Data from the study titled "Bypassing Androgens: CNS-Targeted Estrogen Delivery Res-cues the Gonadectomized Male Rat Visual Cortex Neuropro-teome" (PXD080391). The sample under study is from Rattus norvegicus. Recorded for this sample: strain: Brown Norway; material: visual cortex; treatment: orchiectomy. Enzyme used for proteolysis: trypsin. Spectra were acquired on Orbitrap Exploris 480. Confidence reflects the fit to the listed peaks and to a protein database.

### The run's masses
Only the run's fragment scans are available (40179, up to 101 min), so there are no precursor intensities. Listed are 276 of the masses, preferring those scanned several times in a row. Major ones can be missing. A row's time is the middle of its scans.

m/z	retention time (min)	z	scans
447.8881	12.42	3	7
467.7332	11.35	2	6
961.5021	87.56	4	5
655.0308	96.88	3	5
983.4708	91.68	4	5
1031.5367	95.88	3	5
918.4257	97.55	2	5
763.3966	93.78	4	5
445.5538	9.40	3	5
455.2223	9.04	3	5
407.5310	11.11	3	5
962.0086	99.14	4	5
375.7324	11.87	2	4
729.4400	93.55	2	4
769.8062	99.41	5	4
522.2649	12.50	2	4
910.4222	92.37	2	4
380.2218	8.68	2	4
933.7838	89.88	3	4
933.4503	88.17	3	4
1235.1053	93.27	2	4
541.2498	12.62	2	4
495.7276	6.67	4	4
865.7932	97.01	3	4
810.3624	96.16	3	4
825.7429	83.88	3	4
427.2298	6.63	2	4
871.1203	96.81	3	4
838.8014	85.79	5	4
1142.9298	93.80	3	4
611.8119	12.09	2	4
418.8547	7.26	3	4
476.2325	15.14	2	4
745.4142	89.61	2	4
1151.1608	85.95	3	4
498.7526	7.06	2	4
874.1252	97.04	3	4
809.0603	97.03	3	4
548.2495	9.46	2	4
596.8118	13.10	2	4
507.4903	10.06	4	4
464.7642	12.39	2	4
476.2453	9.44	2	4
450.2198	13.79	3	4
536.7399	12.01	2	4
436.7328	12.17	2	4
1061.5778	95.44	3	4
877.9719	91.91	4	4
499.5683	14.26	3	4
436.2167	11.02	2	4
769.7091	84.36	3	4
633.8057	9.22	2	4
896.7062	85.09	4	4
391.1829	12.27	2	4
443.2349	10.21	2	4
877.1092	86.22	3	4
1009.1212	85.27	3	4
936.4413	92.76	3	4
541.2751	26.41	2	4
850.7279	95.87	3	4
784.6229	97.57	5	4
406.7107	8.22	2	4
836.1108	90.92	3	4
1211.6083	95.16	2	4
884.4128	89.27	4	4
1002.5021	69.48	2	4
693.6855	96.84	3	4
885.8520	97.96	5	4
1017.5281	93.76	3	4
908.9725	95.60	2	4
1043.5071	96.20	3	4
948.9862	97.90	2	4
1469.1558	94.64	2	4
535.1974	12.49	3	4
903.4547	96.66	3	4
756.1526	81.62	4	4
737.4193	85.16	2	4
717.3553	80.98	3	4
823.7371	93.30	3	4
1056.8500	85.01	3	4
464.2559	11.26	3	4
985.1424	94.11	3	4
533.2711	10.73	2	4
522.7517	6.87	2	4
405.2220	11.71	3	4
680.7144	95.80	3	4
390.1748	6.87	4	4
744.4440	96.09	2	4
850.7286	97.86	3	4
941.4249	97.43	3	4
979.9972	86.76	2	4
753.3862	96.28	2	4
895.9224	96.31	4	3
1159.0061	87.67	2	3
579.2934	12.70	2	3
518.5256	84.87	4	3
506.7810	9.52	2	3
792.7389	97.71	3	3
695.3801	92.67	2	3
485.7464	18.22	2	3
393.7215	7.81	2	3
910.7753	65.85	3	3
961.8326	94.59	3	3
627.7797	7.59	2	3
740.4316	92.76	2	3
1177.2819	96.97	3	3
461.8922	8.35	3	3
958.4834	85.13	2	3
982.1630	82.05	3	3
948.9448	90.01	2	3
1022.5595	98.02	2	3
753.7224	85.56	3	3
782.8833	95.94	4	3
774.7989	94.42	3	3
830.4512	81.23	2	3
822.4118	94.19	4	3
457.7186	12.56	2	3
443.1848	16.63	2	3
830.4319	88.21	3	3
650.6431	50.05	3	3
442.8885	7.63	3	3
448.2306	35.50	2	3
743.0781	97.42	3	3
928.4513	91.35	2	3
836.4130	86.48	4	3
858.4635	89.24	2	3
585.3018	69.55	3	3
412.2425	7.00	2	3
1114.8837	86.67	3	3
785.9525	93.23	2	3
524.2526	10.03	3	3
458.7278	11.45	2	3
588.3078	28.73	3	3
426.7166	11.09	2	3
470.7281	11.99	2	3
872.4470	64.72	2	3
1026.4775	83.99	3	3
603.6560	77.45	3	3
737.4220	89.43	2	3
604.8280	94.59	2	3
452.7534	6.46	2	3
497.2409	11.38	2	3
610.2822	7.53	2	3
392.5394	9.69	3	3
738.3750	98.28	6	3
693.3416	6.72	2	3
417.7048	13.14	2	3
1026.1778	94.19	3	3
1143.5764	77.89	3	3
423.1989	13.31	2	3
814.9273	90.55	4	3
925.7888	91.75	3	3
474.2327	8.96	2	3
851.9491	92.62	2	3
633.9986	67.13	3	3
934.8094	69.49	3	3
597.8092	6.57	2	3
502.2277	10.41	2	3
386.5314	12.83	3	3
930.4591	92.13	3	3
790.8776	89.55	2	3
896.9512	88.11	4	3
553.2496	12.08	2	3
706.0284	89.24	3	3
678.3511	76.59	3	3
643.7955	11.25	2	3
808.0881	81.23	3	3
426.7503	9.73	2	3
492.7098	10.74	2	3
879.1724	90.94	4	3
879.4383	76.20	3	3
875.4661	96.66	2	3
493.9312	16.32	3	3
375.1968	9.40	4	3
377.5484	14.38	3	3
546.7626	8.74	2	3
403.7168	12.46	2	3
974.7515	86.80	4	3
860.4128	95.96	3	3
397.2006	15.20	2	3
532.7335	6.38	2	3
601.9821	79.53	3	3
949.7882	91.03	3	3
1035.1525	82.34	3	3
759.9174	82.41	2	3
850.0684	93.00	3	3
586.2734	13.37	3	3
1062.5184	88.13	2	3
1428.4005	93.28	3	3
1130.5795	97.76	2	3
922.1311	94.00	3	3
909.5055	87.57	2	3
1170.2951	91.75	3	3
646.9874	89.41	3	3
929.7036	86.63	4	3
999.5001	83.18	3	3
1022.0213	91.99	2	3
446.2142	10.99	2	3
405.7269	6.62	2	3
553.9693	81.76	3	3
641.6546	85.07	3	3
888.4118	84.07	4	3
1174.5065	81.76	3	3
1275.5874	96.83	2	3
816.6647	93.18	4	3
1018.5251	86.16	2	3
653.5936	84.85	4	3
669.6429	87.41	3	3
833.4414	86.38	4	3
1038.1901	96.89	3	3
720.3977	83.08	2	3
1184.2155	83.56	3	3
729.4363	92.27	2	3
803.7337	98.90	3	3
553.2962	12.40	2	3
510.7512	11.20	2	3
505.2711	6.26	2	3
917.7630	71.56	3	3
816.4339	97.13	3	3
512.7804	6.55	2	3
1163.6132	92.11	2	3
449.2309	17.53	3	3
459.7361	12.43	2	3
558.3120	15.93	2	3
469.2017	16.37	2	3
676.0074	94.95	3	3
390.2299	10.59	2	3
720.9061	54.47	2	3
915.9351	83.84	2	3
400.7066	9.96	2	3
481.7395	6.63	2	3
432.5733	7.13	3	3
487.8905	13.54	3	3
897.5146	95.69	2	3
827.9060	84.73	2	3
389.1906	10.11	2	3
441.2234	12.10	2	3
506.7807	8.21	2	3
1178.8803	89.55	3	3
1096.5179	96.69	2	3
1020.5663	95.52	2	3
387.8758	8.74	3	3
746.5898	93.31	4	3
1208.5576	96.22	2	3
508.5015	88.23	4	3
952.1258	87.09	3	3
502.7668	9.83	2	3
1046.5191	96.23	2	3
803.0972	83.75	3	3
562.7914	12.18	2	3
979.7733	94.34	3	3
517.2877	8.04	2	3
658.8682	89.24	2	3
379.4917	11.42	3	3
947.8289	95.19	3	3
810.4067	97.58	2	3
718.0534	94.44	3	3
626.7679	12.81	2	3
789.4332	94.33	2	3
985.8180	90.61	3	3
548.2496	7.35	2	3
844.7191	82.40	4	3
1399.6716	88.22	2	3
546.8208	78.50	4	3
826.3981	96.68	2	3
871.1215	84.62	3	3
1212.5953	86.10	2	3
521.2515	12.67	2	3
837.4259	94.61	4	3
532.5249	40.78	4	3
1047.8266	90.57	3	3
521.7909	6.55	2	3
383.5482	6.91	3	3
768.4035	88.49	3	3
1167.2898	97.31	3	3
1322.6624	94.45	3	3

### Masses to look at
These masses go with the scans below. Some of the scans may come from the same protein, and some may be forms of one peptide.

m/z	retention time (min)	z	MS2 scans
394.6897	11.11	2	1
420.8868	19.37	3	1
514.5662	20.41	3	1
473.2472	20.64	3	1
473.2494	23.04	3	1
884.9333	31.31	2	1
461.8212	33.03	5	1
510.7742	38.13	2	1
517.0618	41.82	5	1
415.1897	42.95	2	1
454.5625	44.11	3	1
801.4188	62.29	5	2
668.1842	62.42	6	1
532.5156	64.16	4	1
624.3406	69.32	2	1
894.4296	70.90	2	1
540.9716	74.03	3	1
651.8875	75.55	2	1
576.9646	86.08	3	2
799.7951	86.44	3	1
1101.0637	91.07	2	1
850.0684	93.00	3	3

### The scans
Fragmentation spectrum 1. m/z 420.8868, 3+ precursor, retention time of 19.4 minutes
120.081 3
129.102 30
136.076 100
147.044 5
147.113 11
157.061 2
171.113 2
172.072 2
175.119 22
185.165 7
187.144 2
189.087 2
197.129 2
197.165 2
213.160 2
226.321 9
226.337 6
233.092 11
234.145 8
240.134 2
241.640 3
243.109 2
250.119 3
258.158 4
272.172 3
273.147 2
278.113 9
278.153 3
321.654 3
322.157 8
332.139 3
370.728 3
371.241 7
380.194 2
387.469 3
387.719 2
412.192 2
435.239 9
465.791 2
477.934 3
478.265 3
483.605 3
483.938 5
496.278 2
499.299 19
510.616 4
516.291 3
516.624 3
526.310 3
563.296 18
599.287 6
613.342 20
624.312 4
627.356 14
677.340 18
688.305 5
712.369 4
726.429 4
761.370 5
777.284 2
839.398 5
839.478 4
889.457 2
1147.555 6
Matches:
  IGNSKGDEALEK: strong, 90%
Fragment matches: 147.113 y1, 761.370 y7, 889.457 y8, 1147.555 y11, 171.113 b2, 129.102 y1-H2O, 241.640 b5-H2O 2+

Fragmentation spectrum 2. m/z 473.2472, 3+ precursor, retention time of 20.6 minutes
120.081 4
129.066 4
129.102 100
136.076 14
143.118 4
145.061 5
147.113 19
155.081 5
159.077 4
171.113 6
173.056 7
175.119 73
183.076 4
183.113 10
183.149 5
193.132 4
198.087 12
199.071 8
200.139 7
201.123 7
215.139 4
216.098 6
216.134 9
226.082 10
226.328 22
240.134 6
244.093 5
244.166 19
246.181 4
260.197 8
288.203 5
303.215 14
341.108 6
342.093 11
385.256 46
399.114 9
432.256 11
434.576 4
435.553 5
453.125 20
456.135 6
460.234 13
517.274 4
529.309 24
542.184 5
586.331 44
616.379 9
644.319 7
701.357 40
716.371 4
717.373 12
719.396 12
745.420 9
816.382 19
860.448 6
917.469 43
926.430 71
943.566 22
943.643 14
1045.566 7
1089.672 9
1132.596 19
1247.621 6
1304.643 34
Matches:
  IGN[Deamidated]SKGDEALEKR: very strong, 98%
Fragment matches: 175.119 y1, 303.215 y2, 432.256 y3, 616.379 y5, 745.420 y6, 860.448 y7, 917.469 y8, 1045.566 y9, 1132.596 y10, 1247.621 y11, 1304.643 y12, 435.553 y12 3+, 171.113 b2, 143.118 a2

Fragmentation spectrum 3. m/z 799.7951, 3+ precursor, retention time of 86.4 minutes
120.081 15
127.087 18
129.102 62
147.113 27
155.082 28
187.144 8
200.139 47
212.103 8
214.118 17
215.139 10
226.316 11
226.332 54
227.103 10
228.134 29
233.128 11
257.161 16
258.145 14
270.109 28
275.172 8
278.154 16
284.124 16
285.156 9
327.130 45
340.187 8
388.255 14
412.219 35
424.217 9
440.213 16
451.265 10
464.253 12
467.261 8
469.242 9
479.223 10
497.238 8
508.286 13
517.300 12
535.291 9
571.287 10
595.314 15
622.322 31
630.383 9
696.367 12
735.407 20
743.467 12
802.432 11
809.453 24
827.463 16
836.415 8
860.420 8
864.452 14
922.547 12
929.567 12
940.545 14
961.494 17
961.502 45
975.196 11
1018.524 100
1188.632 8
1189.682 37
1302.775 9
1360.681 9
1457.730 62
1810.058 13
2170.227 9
Matches:
  QVVNFGPGPAKLPYSVLLEIQK: strong, 90%
Fragment matches: 147.113 y1, 275.172 y2, 388.255 y3, 517.300 y4, 630.383 y5, 743.467 y6, 929.567 y8, 1189.682 y10, 1302.775 y11, 1810.058 y17, 2170.227 y20, 228.134 b2, 129.102 y1-H2O, 257.161 y2-H2O, 258.145 y2-NH3, 424.217 b4-NH3, 571.287 b5-NH3, 200.139 a2, 212.103 int. GPG, 451.265 int. PGPAK, 120.081 immonium F

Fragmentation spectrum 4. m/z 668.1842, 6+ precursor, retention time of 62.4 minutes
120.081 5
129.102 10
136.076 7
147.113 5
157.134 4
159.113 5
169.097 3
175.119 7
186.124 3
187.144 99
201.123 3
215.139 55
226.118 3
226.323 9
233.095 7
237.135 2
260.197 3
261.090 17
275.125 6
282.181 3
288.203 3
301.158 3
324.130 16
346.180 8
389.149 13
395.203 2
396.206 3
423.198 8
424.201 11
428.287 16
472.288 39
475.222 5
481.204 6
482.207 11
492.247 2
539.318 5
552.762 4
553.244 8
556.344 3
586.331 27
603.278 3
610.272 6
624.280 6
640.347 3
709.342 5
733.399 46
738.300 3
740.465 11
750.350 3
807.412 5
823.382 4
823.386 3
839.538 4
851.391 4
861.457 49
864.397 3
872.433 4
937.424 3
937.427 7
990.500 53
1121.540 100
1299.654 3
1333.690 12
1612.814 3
Matches:
  HHATYVNNLNVTEEKYHEALAKGDVTTQVALQPALK at M+1: strong, 85%
Fragment matches: 147.113 y1, 260.197 y2, 428.287 y4, 556.344 y5, 740.465 y7, 839.538 y8, 275.125 b2, 610.272 b5, 709.342 b6, 823.386 b7, 937.427 b8, 129.102 y1-H2O, 539.318 y5-NH3, 136.076 immonium Y

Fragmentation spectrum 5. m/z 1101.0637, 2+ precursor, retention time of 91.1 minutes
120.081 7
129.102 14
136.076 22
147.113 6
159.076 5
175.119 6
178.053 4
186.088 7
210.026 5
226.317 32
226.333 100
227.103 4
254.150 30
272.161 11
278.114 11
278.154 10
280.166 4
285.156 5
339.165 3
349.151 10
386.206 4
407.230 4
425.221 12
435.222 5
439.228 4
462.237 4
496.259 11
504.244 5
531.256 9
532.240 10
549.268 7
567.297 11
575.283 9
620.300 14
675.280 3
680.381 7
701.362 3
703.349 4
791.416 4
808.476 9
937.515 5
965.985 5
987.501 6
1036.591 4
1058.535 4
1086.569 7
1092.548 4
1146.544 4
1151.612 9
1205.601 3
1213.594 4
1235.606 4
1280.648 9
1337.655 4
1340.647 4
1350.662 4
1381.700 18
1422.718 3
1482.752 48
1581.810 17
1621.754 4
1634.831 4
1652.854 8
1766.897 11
Matches:
  ASLYNAVTTEDVEKLAAFMK: very strong, 99%
Fragment matches: 147.113 y1, 278.154 y2, 425.221 y3, 496.259 y4, 567.297 y5, 680.381 y6, 808.476 y7, 937.515 y8, 1036.591 y9, 1151.612 y10, 1280.648 y11, 1381.700 y12, 1482.752 y13, 1581.810 y14, 791.416 y14 2+, 1652.854 y15, 1766.897 y16, 159.076 b2, 272.161 b3, 435.222 b4, 549.268 b5, 620.300 b6, 1634.831 b15, 129.102 y1-H2O, 254.150 b3-H2O, 531.256 b5-H2O, 532.240 b5-NH3, 701.362 b7-H2O, 407.230 a4, 1092.548 parent-NH3 2+, 186.088 int. NA, 278.114 int. YN, 285.156 int. NAV, 349.151 int. YNA, 386.206 int. NAVT, 462.237 int. LYNA, 120.081 immonium F, 136.076 immonium Y

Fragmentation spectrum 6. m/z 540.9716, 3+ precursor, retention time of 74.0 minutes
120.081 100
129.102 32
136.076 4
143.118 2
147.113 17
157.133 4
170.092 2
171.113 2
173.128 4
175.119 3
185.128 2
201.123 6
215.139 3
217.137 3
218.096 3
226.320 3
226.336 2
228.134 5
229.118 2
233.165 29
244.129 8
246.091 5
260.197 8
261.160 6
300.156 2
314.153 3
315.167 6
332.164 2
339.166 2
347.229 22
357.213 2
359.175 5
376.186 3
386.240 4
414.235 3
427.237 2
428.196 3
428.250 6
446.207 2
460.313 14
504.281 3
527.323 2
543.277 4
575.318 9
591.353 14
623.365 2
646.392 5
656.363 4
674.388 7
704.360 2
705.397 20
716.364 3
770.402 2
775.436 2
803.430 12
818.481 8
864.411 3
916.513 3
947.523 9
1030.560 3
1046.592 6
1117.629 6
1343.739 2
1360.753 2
Matches:
  FLDKAVELNMISLK: very strong, 99%
Fragment matches: 147.113 y1, 260.197 y2, 347.229 y3, 460.313 y4, 591.353 y5, 705.397 y6, 818.481 y7, 947.523 y8, 1046.592 y9, 1117.629 y10, 623.365 y11 2+, 1360.753 y12, 261.160 b2, 376.186 b3, 504.281 b4, 575.318 b5, 674.388 b6, 803.430 b7, 916.513 b8, 1030.560 b9, 129.102 y1-H2O, 244.129 b4-NH3 2+, 233.165 a2, 646.392 a6, 775.436 a7, 143.118 int. AV-CO, 171.113 int. AV, 173.128 int. IS-CO, 201.123 int. IS, 218.096 int. NM-CO, 228.134 int. LN, 229.118 int. LD, 246.091 int. NM, 300.156 int. AVE, 314.153 int. MIS-H2O, 315.167 int. DKA, 332.164 int. MIS, 357.213 int. LDK, 359.175 int. LNM, 414.235 int. DKAV, 428.250 int. LDKA, 446.207 int. NMIS, 120.081 immonium F

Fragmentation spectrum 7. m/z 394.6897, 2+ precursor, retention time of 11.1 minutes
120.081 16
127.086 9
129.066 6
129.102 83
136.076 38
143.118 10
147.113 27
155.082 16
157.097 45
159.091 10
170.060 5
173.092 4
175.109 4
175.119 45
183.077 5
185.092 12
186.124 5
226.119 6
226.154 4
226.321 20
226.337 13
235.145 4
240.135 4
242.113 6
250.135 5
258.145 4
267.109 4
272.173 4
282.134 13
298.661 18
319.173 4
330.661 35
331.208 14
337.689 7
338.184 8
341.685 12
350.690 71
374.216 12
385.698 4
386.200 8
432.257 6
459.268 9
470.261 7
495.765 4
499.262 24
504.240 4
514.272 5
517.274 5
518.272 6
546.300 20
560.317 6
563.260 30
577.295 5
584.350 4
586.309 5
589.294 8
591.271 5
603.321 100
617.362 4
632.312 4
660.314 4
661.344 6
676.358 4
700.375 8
Matches:
  AGPPM[Oxidation]GSR: strong, 95%
Fragment matches: 175.119 y1, 319.173 y3, 563.260 y5, 282.134 y5 2+, 660.314 y6, 330.661 y6 2+, 129.066 b2, 226.119 b3, 499.262 y5-CH4SO, 250.135 y5-CH4SO 2+, 298.661 y6-CH4SO 2+
Probable co-eluting peptide: SPGSQGVR [z=2] - 185.092 b2, 242.113 b3, 331.208 y3, 459.268 y4, 546.300 y5, 603.321 y6, 700.375 y7

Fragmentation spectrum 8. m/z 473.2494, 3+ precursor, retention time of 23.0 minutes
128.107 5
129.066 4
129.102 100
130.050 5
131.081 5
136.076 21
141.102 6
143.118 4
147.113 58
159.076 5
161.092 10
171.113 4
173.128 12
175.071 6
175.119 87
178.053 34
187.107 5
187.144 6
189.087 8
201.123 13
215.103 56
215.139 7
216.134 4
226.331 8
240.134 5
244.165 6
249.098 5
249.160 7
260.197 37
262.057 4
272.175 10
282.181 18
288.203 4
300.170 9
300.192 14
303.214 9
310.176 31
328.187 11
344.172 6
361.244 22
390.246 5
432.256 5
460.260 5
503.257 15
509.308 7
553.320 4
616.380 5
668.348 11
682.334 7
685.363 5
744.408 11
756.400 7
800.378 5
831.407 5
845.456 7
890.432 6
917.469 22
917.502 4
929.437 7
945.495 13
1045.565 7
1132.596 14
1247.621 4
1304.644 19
Same precursor as scan 2, but 2 min later. Recurring here: that scan's y2, y3, y5, y8, y9, y10, y11 and y12.
Matches:
  IGN[Deamidated]SKGDEALEKR: strong, 95%
  IGNSKGDEALEKR at M+1: very weak, 5%
Deamidation and a 13C precursor both add about 1 Da.
Fragment matches, taking the likeliest candidate: 175.119 y1, 303.214 y2, 432.256 y3, 616.380 y5, 917.469 y8, 1045.565 y9, 1132.596 y10, 1247.621 y11, 1304.644 y12, 171.113 b2, 143.118 a2

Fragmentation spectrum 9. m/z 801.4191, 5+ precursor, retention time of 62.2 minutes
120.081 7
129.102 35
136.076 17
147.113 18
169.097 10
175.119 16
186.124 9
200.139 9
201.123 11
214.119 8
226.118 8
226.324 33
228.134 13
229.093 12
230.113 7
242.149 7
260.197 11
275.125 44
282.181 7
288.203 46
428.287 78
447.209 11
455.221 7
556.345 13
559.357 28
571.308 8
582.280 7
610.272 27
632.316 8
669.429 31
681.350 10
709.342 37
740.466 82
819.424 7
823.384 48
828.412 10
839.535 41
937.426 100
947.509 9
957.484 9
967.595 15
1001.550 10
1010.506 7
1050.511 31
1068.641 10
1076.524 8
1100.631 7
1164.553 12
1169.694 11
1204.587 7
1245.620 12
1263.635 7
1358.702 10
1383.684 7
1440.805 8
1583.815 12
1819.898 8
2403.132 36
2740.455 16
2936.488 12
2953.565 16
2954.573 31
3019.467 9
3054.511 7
Matches:
  HHATYVNNLNVTEEKYHEALAKGDVTTQVALQPALK: very strong, 99%
Fragment matches: 147.113 y1, 260.197 y2, 428.287 y4, 556.345 y5, 669.429 y6, 740.466 y7, 839.535 y8, 967.595 y9, 1068.641 y10, 1169.694 y11, 1440.805 y14, 2740.455 y25, 2953.565 y27, 275.125 b2, 447.209 b4, 610.272 b5, 709.342 b6, 823.384 b7, 937.426 b8, 1050.511 b9, 1164.553 b10, 632.316 b11 2+, 129.102 y1-H2O, 1245.620 b11-H2O, 3019.467 b27-NH3, 582.280 a5, 681.350 a6, 169.097 int. PA, 186.124 int. KG, 200.139 int. AK, 201.123 int. VT, 214.119 int. VN, 226.118 int. QP, 229.093 int. NN, 230.113 int. TQ, 242.149 int. LQ, 282.181 int. PAL, 136.076 immonium Y, 2954.573 y27 isotope
Probable co-eluting peptide: QVIHPNQIAVVQEQFTPTPEK [z=3] - 228.134 b2, 571.308 y5, 819.424 y7, 1001.550 b9, 1076.524 y9, 1204.587 y10

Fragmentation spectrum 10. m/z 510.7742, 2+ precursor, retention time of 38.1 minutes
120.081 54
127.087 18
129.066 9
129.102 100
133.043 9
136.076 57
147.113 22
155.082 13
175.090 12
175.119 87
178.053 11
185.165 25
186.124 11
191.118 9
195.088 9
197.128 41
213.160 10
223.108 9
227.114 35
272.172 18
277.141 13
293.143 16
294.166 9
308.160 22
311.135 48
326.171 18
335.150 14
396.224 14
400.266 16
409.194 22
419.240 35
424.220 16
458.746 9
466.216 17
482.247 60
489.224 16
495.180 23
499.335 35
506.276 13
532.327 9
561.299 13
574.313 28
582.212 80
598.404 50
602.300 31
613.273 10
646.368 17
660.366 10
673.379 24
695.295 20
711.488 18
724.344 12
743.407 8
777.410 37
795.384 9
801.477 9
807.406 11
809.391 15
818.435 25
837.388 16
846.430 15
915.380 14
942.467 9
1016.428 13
Matches:
  SRMNIPFR: very strong, 99%
Fragment matches: 175.119 y1, 419.240 y3, 532.327 y4, 646.368 y5, 777.410 y6, 489.224 b4, 846.430 b7, 458.746 y7-NH3 2+, 227.114 b2-NH3, 293.143 b5-NH3 2+, 818.435 a7, 120.081 immonium F

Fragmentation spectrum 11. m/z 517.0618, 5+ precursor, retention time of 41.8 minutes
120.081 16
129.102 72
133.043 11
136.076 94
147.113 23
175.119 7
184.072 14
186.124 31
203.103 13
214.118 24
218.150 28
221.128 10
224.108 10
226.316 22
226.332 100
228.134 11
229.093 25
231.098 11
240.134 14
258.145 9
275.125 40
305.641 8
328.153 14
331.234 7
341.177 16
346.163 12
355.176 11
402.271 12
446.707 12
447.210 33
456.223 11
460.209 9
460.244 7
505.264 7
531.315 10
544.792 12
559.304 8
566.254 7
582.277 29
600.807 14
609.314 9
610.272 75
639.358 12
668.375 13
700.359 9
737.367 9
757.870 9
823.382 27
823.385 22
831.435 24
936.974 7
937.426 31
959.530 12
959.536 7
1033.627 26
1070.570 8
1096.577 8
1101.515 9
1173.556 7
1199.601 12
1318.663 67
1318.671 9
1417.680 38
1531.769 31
Relative to scan 9, the neutral mass is about 1421.79 Da lighter. Shared peaks include that scan's b2, b4, b5, b7, b8 and y1. Moved by the same mass: scan 9's y25 to 1318.663 (y11 here), y27 to 1531.769 (y13 here).
Matches:
  HHATYVNNLNVTEEKYHEALAK: very strong, 99%
Fragment matches: 147.113 y1, 218.150 y2, 331.234 y3, 402.271 y4, 531.315 y5, 668.375 y6, 831.435 y7, 959.530 y8, 544.792 y9 2+, 609.314 y10 2+, 1318.663 y11, 1531.769 y13, 936.974 y16 2+, 275.125 b2, 346.163 b3, 447.210 b4, 224.108 b4 2+, 610.272 b5, 305.641 b5 2+, 355.176 b6 2+, 823.385 b7, 937.426 b8, 129.102 y1-H2O, 1070.570 y9-H2O, 1199.601 y10-H2O, 700.359 y12-H2O 2+, 328.153 b3-H2O, 460.209 b8-H2O 2+, 1173.556 b20-H2O 2+, 582.277 a5, 186.124 int. VN-CO, 203.103 int. TE-CO, 214.118 int. VN, 228.134 int. NL, 229.093 int. NN, 231.098 int. TE, 240.134 int. EK-H2O, 258.145 int. EK, 456.223 int. NNLN, 136.076 immonium Y

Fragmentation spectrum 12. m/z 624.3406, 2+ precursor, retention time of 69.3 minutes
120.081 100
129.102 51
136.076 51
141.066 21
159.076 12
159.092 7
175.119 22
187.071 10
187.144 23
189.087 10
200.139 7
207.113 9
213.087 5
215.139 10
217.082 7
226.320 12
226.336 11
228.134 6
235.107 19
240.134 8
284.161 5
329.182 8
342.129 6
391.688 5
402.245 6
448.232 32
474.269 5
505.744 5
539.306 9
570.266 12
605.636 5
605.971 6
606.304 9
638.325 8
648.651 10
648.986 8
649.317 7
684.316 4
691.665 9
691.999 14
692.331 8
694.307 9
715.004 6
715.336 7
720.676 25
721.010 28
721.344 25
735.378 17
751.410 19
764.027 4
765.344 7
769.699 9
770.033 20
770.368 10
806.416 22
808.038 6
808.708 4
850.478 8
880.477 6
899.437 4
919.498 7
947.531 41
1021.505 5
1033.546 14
Matches:
  TLNLAGNFLER: very strong, 99%
Fragment matches: 175.119 y1, 735.378 y6, 806.416 y7, 919.498 y8, 1033.546 y9, 215.139 b2, 329.182 b3, 187.144 a2, 120.081 immonium F
Probable co-eluting peptide: TSIPVLTSFGAR [z=2] - 189.087 b2, 638.325 y6, 751.410 y7, 850.478 y8, 947.531 y9

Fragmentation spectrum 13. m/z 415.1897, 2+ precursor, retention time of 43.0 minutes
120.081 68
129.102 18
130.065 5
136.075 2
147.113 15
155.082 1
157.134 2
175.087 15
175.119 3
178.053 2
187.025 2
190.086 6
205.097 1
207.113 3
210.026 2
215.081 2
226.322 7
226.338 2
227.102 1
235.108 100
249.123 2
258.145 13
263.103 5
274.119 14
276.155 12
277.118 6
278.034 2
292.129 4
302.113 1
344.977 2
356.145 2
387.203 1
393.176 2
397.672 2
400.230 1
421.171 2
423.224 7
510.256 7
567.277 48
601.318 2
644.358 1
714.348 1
Matches:
  DFGSFEK: very strong, 99%
Fragment matches: 147.113 y1, 276.155 y2, 423.224 y3, 510.256 y4, 567.277 y5, 714.348 y6, 263.103 b2, 129.102 y1-H2O, 258.145 y2-H2O, 302.113 b3-H2O, 235.108 a2, 292.129 a3, 205.097 int. FG, 249.123 int. FE-CO, 277.118 int. FE, 421.171 int. GSFE, 120.081 immonium F

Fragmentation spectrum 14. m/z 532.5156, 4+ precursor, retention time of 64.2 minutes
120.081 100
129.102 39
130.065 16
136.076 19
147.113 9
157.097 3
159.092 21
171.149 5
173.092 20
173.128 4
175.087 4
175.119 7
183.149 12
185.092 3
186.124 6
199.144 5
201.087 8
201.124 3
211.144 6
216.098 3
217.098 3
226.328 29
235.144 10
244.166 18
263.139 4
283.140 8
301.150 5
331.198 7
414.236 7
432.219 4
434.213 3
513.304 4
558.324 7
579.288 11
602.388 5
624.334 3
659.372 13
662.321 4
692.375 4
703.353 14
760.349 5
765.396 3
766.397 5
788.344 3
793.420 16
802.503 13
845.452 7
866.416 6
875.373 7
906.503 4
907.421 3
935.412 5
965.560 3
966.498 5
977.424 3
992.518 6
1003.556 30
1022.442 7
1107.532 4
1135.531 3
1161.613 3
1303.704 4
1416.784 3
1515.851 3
Matches:
  FN[Deamidated]GGGHINHSIFWTNLSPK: strong, 90%
  FNGGGHIN[Deamidated]HSIFWTNLSPK: very weak, 5%
These differ only in where the modification sits.
Fragment matches, taking the likeliest candidate: 147.113 y1, 244.166 y2, 331.198 y3, 558.324 y5, 659.372 y6, 845.452 y7, 992.518 y8, 935.412 b9, 1022.442 b10, 1135.531 b11, 129.102 y1-H2O, 157.097 y3-H2O 2+, 907.421 a9, 1107.532 a11, 120.081 immonium F, 159.092 immonium W

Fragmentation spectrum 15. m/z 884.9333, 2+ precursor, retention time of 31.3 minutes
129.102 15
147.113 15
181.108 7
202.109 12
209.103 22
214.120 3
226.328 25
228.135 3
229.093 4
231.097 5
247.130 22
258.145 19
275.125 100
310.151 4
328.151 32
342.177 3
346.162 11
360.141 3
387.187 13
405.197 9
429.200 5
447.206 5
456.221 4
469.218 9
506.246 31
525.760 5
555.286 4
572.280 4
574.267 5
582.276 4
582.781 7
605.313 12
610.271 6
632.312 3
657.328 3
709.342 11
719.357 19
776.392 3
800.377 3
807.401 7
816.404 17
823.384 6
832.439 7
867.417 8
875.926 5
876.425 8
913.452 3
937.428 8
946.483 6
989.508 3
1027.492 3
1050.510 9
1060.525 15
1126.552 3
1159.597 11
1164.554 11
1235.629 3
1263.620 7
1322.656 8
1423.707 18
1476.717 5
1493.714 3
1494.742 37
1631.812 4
Compared with scan 11, the neutral mass is about 812.42 Da lighter. Shared peaks include that scan's b2, b3, b4, b5, b7, b8 and y1. Shifted by that mass: scan 11's y11 to 506.246 (y4 here), y13 to 719.357 (y6 here).
Matches:
  HHATYVNNLNVTEEK: very strong, 99%
Fragment matches: 147.113 y1, 405.197 y3, 506.246 y4, 605.313 y5, 719.357 y6, 832.439 y7, 946.483 y8, 1060.525 y9, 1159.597 y10, 1322.656 y11, 1423.707 y12, 1494.742 y13, 1631.812 y14, 816.404 y14 2+, 275.125 b2, 346.162 b3, 447.206 b4, 610.271 b5, 709.342 b6, 823.384 b7, 937.428 b8, 469.218 b8 2+, 1050.510 b9, 525.760 b9 2+, 1164.554 b10, 582.781 b10 2+, 1263.620 b11, 632.312 b11 2+, 1493.714 b13, 129.102 y1-H2O, 258.145 y2-H2O, 387.187 y3-H2O, 807.401 y14-H2O 2+, 328.151 b3-H2O, 429.200 b4-H2O, 574.267 b10-NH3 2+, 247.130 a2, 582.276 a5, 1235.629 a11, 875.926 parent-H2O 2+, 876.425 parent-NH3 2+, 181.108 int. HA-CO, 209.103 int. HA, 214.120 int. VN, 228.135 int. NL, 229.093 int. NN, 231.097 int. TE, 310.151 int. HAT, 342.177 int. NNL, 360.141 int. TEE, 456.221 int. NNLN

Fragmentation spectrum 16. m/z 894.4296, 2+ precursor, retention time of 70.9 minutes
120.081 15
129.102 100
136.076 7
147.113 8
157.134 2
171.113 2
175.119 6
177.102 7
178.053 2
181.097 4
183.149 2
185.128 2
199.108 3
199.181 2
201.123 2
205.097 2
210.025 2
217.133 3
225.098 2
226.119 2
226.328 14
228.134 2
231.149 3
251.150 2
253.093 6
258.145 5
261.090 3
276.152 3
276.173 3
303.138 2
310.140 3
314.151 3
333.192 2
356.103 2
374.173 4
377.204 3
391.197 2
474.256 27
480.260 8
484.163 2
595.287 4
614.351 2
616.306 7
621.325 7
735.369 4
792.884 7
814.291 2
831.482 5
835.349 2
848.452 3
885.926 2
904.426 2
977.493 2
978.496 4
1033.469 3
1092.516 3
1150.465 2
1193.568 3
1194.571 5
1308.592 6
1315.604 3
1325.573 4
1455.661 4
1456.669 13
Matches:
  GFKFDTDELNFPTEK: very strong, 99%
Fragment matches: 147.113 y1, 276.152 y2, 377.204 y3, 474.256 y4, 621.325 y5, 735.369 y6, 848.452 y7, 977.493 y8, 1092.516 y9, 1193.568 y10, 1308.592 y11, 1455.661 y12, 205.097 b2, 333.192 b3, 480.260 b4, 595.287 b5, 129.102 y1-H2O, 258.145 y2-H2O, 177.102 a2, 391.197 int. KFD, 120.081 immonium F

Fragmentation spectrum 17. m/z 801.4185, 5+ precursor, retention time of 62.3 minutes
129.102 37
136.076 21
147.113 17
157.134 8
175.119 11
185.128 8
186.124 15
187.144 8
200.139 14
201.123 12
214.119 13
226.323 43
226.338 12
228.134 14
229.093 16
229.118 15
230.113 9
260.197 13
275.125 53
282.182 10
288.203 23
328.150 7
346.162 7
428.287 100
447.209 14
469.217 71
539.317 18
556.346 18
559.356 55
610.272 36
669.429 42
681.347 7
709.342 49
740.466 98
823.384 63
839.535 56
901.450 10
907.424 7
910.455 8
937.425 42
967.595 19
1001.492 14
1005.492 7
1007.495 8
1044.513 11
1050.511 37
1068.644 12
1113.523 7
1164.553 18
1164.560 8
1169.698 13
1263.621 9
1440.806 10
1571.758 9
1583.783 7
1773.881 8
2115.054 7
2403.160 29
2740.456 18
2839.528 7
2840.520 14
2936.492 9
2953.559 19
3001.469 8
Same precursor as scan 9 and at about the same time. The peaks in common include that scan's y7, y8, y9, y10, y11, y14, y25 and y27.
Matches:
  HHATYVNNLNVTEEKYHEALAKGDVTTQVALQPALK: very strong, 99%
Fragment matches: 147.113 y1, 260.197 y2, 428.287 y4, 556.346 y5, 669.429 y6, 740.466 y7, 839.535 y8, 967.595 y9, 1068.644 y10, 1169.698 y11, 1440.806 y14, 2740.456 y25, 2839.528 y26, 2953.559 y27, 275.125 b2, 346.162 b3, 447.209 b4, 610.272 b5, 709.342 b6, 823.384 b7, 937.425 b8, 469.217 b8 2+, 1050.511 b9, 1164.553 b10, 1263.621 b11, 129.102 y1-H2O, 539.317 y5-NH3, 328.150 b3-H2O, 681.347 a6, 157.134 int. AL-CO, 185.128 int. AL, 186.124 int. KG, 200.139 int. AK, 201.123 int. VT, 214.119 int. VN, 228.134 int. NL, 229.093 int. NN, 230.113 int. TQ, 282.182 int. PAL, 136.076 immonium Y, 2840.520 y26 isotope

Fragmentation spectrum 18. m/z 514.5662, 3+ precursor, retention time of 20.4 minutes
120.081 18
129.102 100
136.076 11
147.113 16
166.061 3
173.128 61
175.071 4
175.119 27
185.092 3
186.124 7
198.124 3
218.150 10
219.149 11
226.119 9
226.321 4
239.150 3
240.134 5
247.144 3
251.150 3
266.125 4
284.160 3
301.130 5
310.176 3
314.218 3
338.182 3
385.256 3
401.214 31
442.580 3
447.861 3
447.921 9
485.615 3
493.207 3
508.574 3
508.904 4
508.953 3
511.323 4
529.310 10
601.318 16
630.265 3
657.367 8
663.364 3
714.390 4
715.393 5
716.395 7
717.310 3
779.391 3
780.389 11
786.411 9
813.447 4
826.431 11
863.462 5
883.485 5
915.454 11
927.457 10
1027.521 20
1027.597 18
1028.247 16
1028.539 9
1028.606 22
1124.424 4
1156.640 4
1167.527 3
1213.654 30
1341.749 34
Matches:
  SLHQVEMSHC[Carbamidomethyl]DAK: strong, 90%
Fragment matches: 147.113 y1, 218.150 y2, 493.207 y4, 630.265 y5, 447.861 y11 3+, 338.182 b3, 129.102 y1-H2O, 173.128 a2
Probable co-eluting peptide: SLKGKLEEQKPER [z=3] - 175.119 y1, 401.214 y3, 529.310 y4, 657.367 y5, 786.411 y6, 915.454 y7, 1028.539 y8, 1213.654 y10, 1341.749 y11

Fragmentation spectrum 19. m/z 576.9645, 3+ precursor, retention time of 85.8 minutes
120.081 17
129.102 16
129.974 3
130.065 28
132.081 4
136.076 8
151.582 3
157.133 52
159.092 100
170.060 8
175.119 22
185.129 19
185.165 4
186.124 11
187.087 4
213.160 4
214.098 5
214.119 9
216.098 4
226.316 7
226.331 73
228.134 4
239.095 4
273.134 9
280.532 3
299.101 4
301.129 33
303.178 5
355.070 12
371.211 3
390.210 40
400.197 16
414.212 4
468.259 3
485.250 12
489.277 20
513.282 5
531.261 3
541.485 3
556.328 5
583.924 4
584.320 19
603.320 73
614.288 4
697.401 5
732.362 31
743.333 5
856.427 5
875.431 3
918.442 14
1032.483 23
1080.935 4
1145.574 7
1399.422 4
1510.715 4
Matches:
  AIWNVINWENVSQR: very strong, 99%
Fragment matches: 175.119 y1, 303.178 y2, 390.210 y3, 489.277 y4, 603.320 y5, 732.362 y6, 918.442 y7, 1032.483 y8, 1145.574 y9, 185.129 b2, 371.211 b3, 485.250 b4, 584.320 b5, 697.401 b6, 157.133 a2, 556.328 a5, 185.165 int. VI-CO, 186.124 int. NV-CO, 213.160 int. VI, 214.119 int. NV, 216.098 int. SQ, 228.134 int. IN, 273.134 int. WN-CO, 301.129 int. WN, 400.197 int. WNV, 414.212 int. IWN, 513.282 int. IWNV, 159.092 immonium W

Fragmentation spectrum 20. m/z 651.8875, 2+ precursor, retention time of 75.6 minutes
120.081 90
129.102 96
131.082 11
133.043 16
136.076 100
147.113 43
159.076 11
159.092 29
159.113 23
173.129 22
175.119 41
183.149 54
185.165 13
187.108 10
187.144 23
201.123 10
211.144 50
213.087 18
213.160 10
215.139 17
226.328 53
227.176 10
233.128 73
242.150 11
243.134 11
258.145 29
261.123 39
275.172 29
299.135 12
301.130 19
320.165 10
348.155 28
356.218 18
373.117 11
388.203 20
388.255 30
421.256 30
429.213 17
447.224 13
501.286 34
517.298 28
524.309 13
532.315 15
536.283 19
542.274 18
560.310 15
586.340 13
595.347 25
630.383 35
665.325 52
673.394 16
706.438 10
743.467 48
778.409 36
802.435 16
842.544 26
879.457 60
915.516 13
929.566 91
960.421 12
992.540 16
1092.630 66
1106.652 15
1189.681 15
Against scan 3, the neutral mass is about 1094.60 Da lighter. Shared peaks include that scan's y1, y2, y3, y4, y5, y6, y8 and y10.
Matches:
  LPYSVLLEIQK: very strong, 99%
Fragment matches: 147.113 y1, 275.172 y2, 388.255 y3, 517.298 y4, 630.383 y5, 743.467 y6, 929.566 y8, 1092.630 y9, 1189.681 y10, 595.347 y10 2+, 211.144 b2, 560.310 b5, 673.394 b6, 915.516 b8, 129.102 y1-H2O, 258.145 y2-NH3, 586.340 y10-H2O 2+, 183.149 a2, 532.315 a5, 348.155 int. PYS, 356.218 int. LLE, 447.224 int. PYSV, 136.076 immonium Y

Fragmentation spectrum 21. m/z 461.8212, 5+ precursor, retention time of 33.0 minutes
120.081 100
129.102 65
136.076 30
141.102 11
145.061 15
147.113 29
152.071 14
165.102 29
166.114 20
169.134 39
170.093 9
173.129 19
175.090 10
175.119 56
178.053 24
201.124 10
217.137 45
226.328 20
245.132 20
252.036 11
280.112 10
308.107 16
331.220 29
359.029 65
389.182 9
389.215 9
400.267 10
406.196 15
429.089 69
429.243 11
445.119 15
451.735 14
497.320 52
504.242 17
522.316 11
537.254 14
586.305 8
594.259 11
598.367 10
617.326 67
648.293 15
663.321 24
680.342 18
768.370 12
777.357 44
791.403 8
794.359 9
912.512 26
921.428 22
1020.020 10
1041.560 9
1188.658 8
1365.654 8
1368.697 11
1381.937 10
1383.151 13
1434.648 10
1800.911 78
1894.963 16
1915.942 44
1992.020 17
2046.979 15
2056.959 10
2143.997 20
Matches:
  GSNMDFREPTEEERAQRPR: strong, 90%
Fragment matches: 175.119 y1, 912.512 y7, 1041.560 y8, 1368.697 y11, 1800.911 y14, 1915.942 y15, 2046.979 y16, 145.061 b2, 2143.997 y17-NH3, 120.081 immonium F

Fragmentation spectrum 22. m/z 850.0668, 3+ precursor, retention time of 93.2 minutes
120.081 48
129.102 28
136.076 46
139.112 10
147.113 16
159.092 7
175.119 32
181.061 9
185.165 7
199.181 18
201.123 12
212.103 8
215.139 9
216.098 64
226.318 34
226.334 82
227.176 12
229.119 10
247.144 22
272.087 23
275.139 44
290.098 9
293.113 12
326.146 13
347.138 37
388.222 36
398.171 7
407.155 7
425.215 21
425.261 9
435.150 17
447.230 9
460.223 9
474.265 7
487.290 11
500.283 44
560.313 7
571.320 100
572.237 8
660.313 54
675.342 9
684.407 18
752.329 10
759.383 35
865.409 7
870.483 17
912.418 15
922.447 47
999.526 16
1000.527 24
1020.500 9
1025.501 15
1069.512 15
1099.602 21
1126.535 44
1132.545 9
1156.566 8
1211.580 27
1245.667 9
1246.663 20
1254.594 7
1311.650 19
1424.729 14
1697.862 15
Matches:
  SQMIYEIIDNSQGFYVC[Carbamidomethyl]PVER: very strong, 99%
Fragment matches: 175.119 y1, 500.283 y4, 660.313 y5, 759.383 y6, 922.447 y7, 1069.512 y8, 1126.535 y9, 1254.594 y10, 216.098 b2, 347.138 b3, 460.223 b4, 752.329 b6, 865.409 b7, 120.081 immonium F, 136.076 immonium Y
Probable co-eluting peptide: ELYLSHNGIEVIEGLENNNKLTMLDIASNR [z=4] - 447.230 y4, 560.313 y5, 675.342 y6, 1156.566 b10

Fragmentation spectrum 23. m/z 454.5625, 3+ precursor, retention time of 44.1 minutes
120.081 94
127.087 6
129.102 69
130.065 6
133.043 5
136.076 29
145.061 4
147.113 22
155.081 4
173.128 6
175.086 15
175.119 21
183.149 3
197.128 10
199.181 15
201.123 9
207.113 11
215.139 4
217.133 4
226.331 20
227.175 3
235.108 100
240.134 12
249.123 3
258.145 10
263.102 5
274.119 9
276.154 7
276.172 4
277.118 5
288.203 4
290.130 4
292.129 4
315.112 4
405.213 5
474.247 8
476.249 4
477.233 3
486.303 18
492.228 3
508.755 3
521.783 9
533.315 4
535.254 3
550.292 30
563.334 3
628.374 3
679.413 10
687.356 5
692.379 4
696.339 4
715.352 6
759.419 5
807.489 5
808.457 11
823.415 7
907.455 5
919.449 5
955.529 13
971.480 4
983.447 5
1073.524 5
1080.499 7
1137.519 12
Relative to scan 13, the neutral mass is about 532.30 Da heavier. Shared peaks include that scan's b2, y1 and y2. Moved by the same mass: scan 13's y3 to 955.529 (y7 here).
Matches:
  DFGSFEKFKEK: very strong, 99%
Fragment matches: 147.113 y1, 276.154 y2, 679.413 y5, 808.457 y6, 955.529 y7, 521.783 y8 2+, 550.292 y9 2+, 263.102 b2, 129.102 y1-H2O, 258.145 y2-H2O, 535.254 b9-NH3 2+, 235.108 a2, 292.129 a3, 145.061 int. GS, 249.123 int. FE-CO, 276.172 int. KF, 277.118 int. FE, 405.213 int. FEK, 120.081 immonium F

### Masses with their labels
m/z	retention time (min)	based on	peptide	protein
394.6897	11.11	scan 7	AGPPM[Oxidation]GSR	Eif4h
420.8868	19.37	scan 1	IGNSKGDEALEK	Psat1
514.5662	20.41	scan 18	SLHQVEMSHC[Carbamidomethyl]DAK	Nisch
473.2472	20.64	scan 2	IGN[Deamidated]SKGDEALEKR	Psat1
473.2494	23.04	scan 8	IGN[Deamidated]SKGDEALEKR	Psat1
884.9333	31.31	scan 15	HHATYVNNLNVTEEK	Sod2
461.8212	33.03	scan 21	GSNMDFREPTEEERAQRPR	Eif4h
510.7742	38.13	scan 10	SRMNIPFR	Psat1
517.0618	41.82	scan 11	HHATYVNNLNVTEEKYHEALAK	Sod2
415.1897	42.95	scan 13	DFGSFEK	Sod2
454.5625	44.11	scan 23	DFGSFEKFKEK	Sod2
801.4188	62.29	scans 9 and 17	HHATYVNNLNVTEEKYHEALAKGDVTTQVALQPALK	Sod2
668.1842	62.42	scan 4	HHATYVNNLNVTEEKYHEALAKGDVTTQVALQPALK at M+1	Sod2
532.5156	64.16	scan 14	FN[Deamidated]GGGHINHSIFWTNLSPK (site uncertain)	Sod2
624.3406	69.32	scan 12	TLNLAGNFLER	Nisch
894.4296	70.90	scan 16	GFKFDTDELNFPTEK	Atp1a2
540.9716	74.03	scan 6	FLDKAVELNMISLK	Psat1
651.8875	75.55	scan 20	LPYSVLLEIQK	Psat1
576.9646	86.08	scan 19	AIWNVINWENVSQR	Sod2
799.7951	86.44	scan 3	QVVNFGPGPAKLPYSVLLEIQK	Psat1
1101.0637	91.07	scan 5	ASLYNAVTTEDVEKLAAFMK	Psat1
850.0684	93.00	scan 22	SQMIYEIIDNSQGFYVC[Carbamidomethyl]PVER	Psat1

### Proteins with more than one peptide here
- Scans 1, 2, 3, 5, 6, 8, 10, 20 and 22: 8 peptides of Phosphoserine aminotransferase (Psat1, A0A0G2KAC0). These scans cover residues 6-27, 275-295, 299-333 and 343-362 of its 370 residues.
- Scans 4, 9, 11, 13, 14, 15, 17, 19 and 23: 7 peptides of Superoxide dismutase [Mn], mitochondrial (Sod2, P07895). These scans cover residues 54-108, 124-134 and 203-216 of its 222 residues.
- Scans 7 and 21: 2 peptides of Eukaryotic translation initiation factor 4H (Eif4h, Q5XI72). These scans cover residues 176-183 and 192-210 of its 248 residues.
- Scans 12 and 18: 2 peptides of Nischarin (Nisch, Q4G017). These scans cover residues 219-231 and 360-370 of its 1502 residues.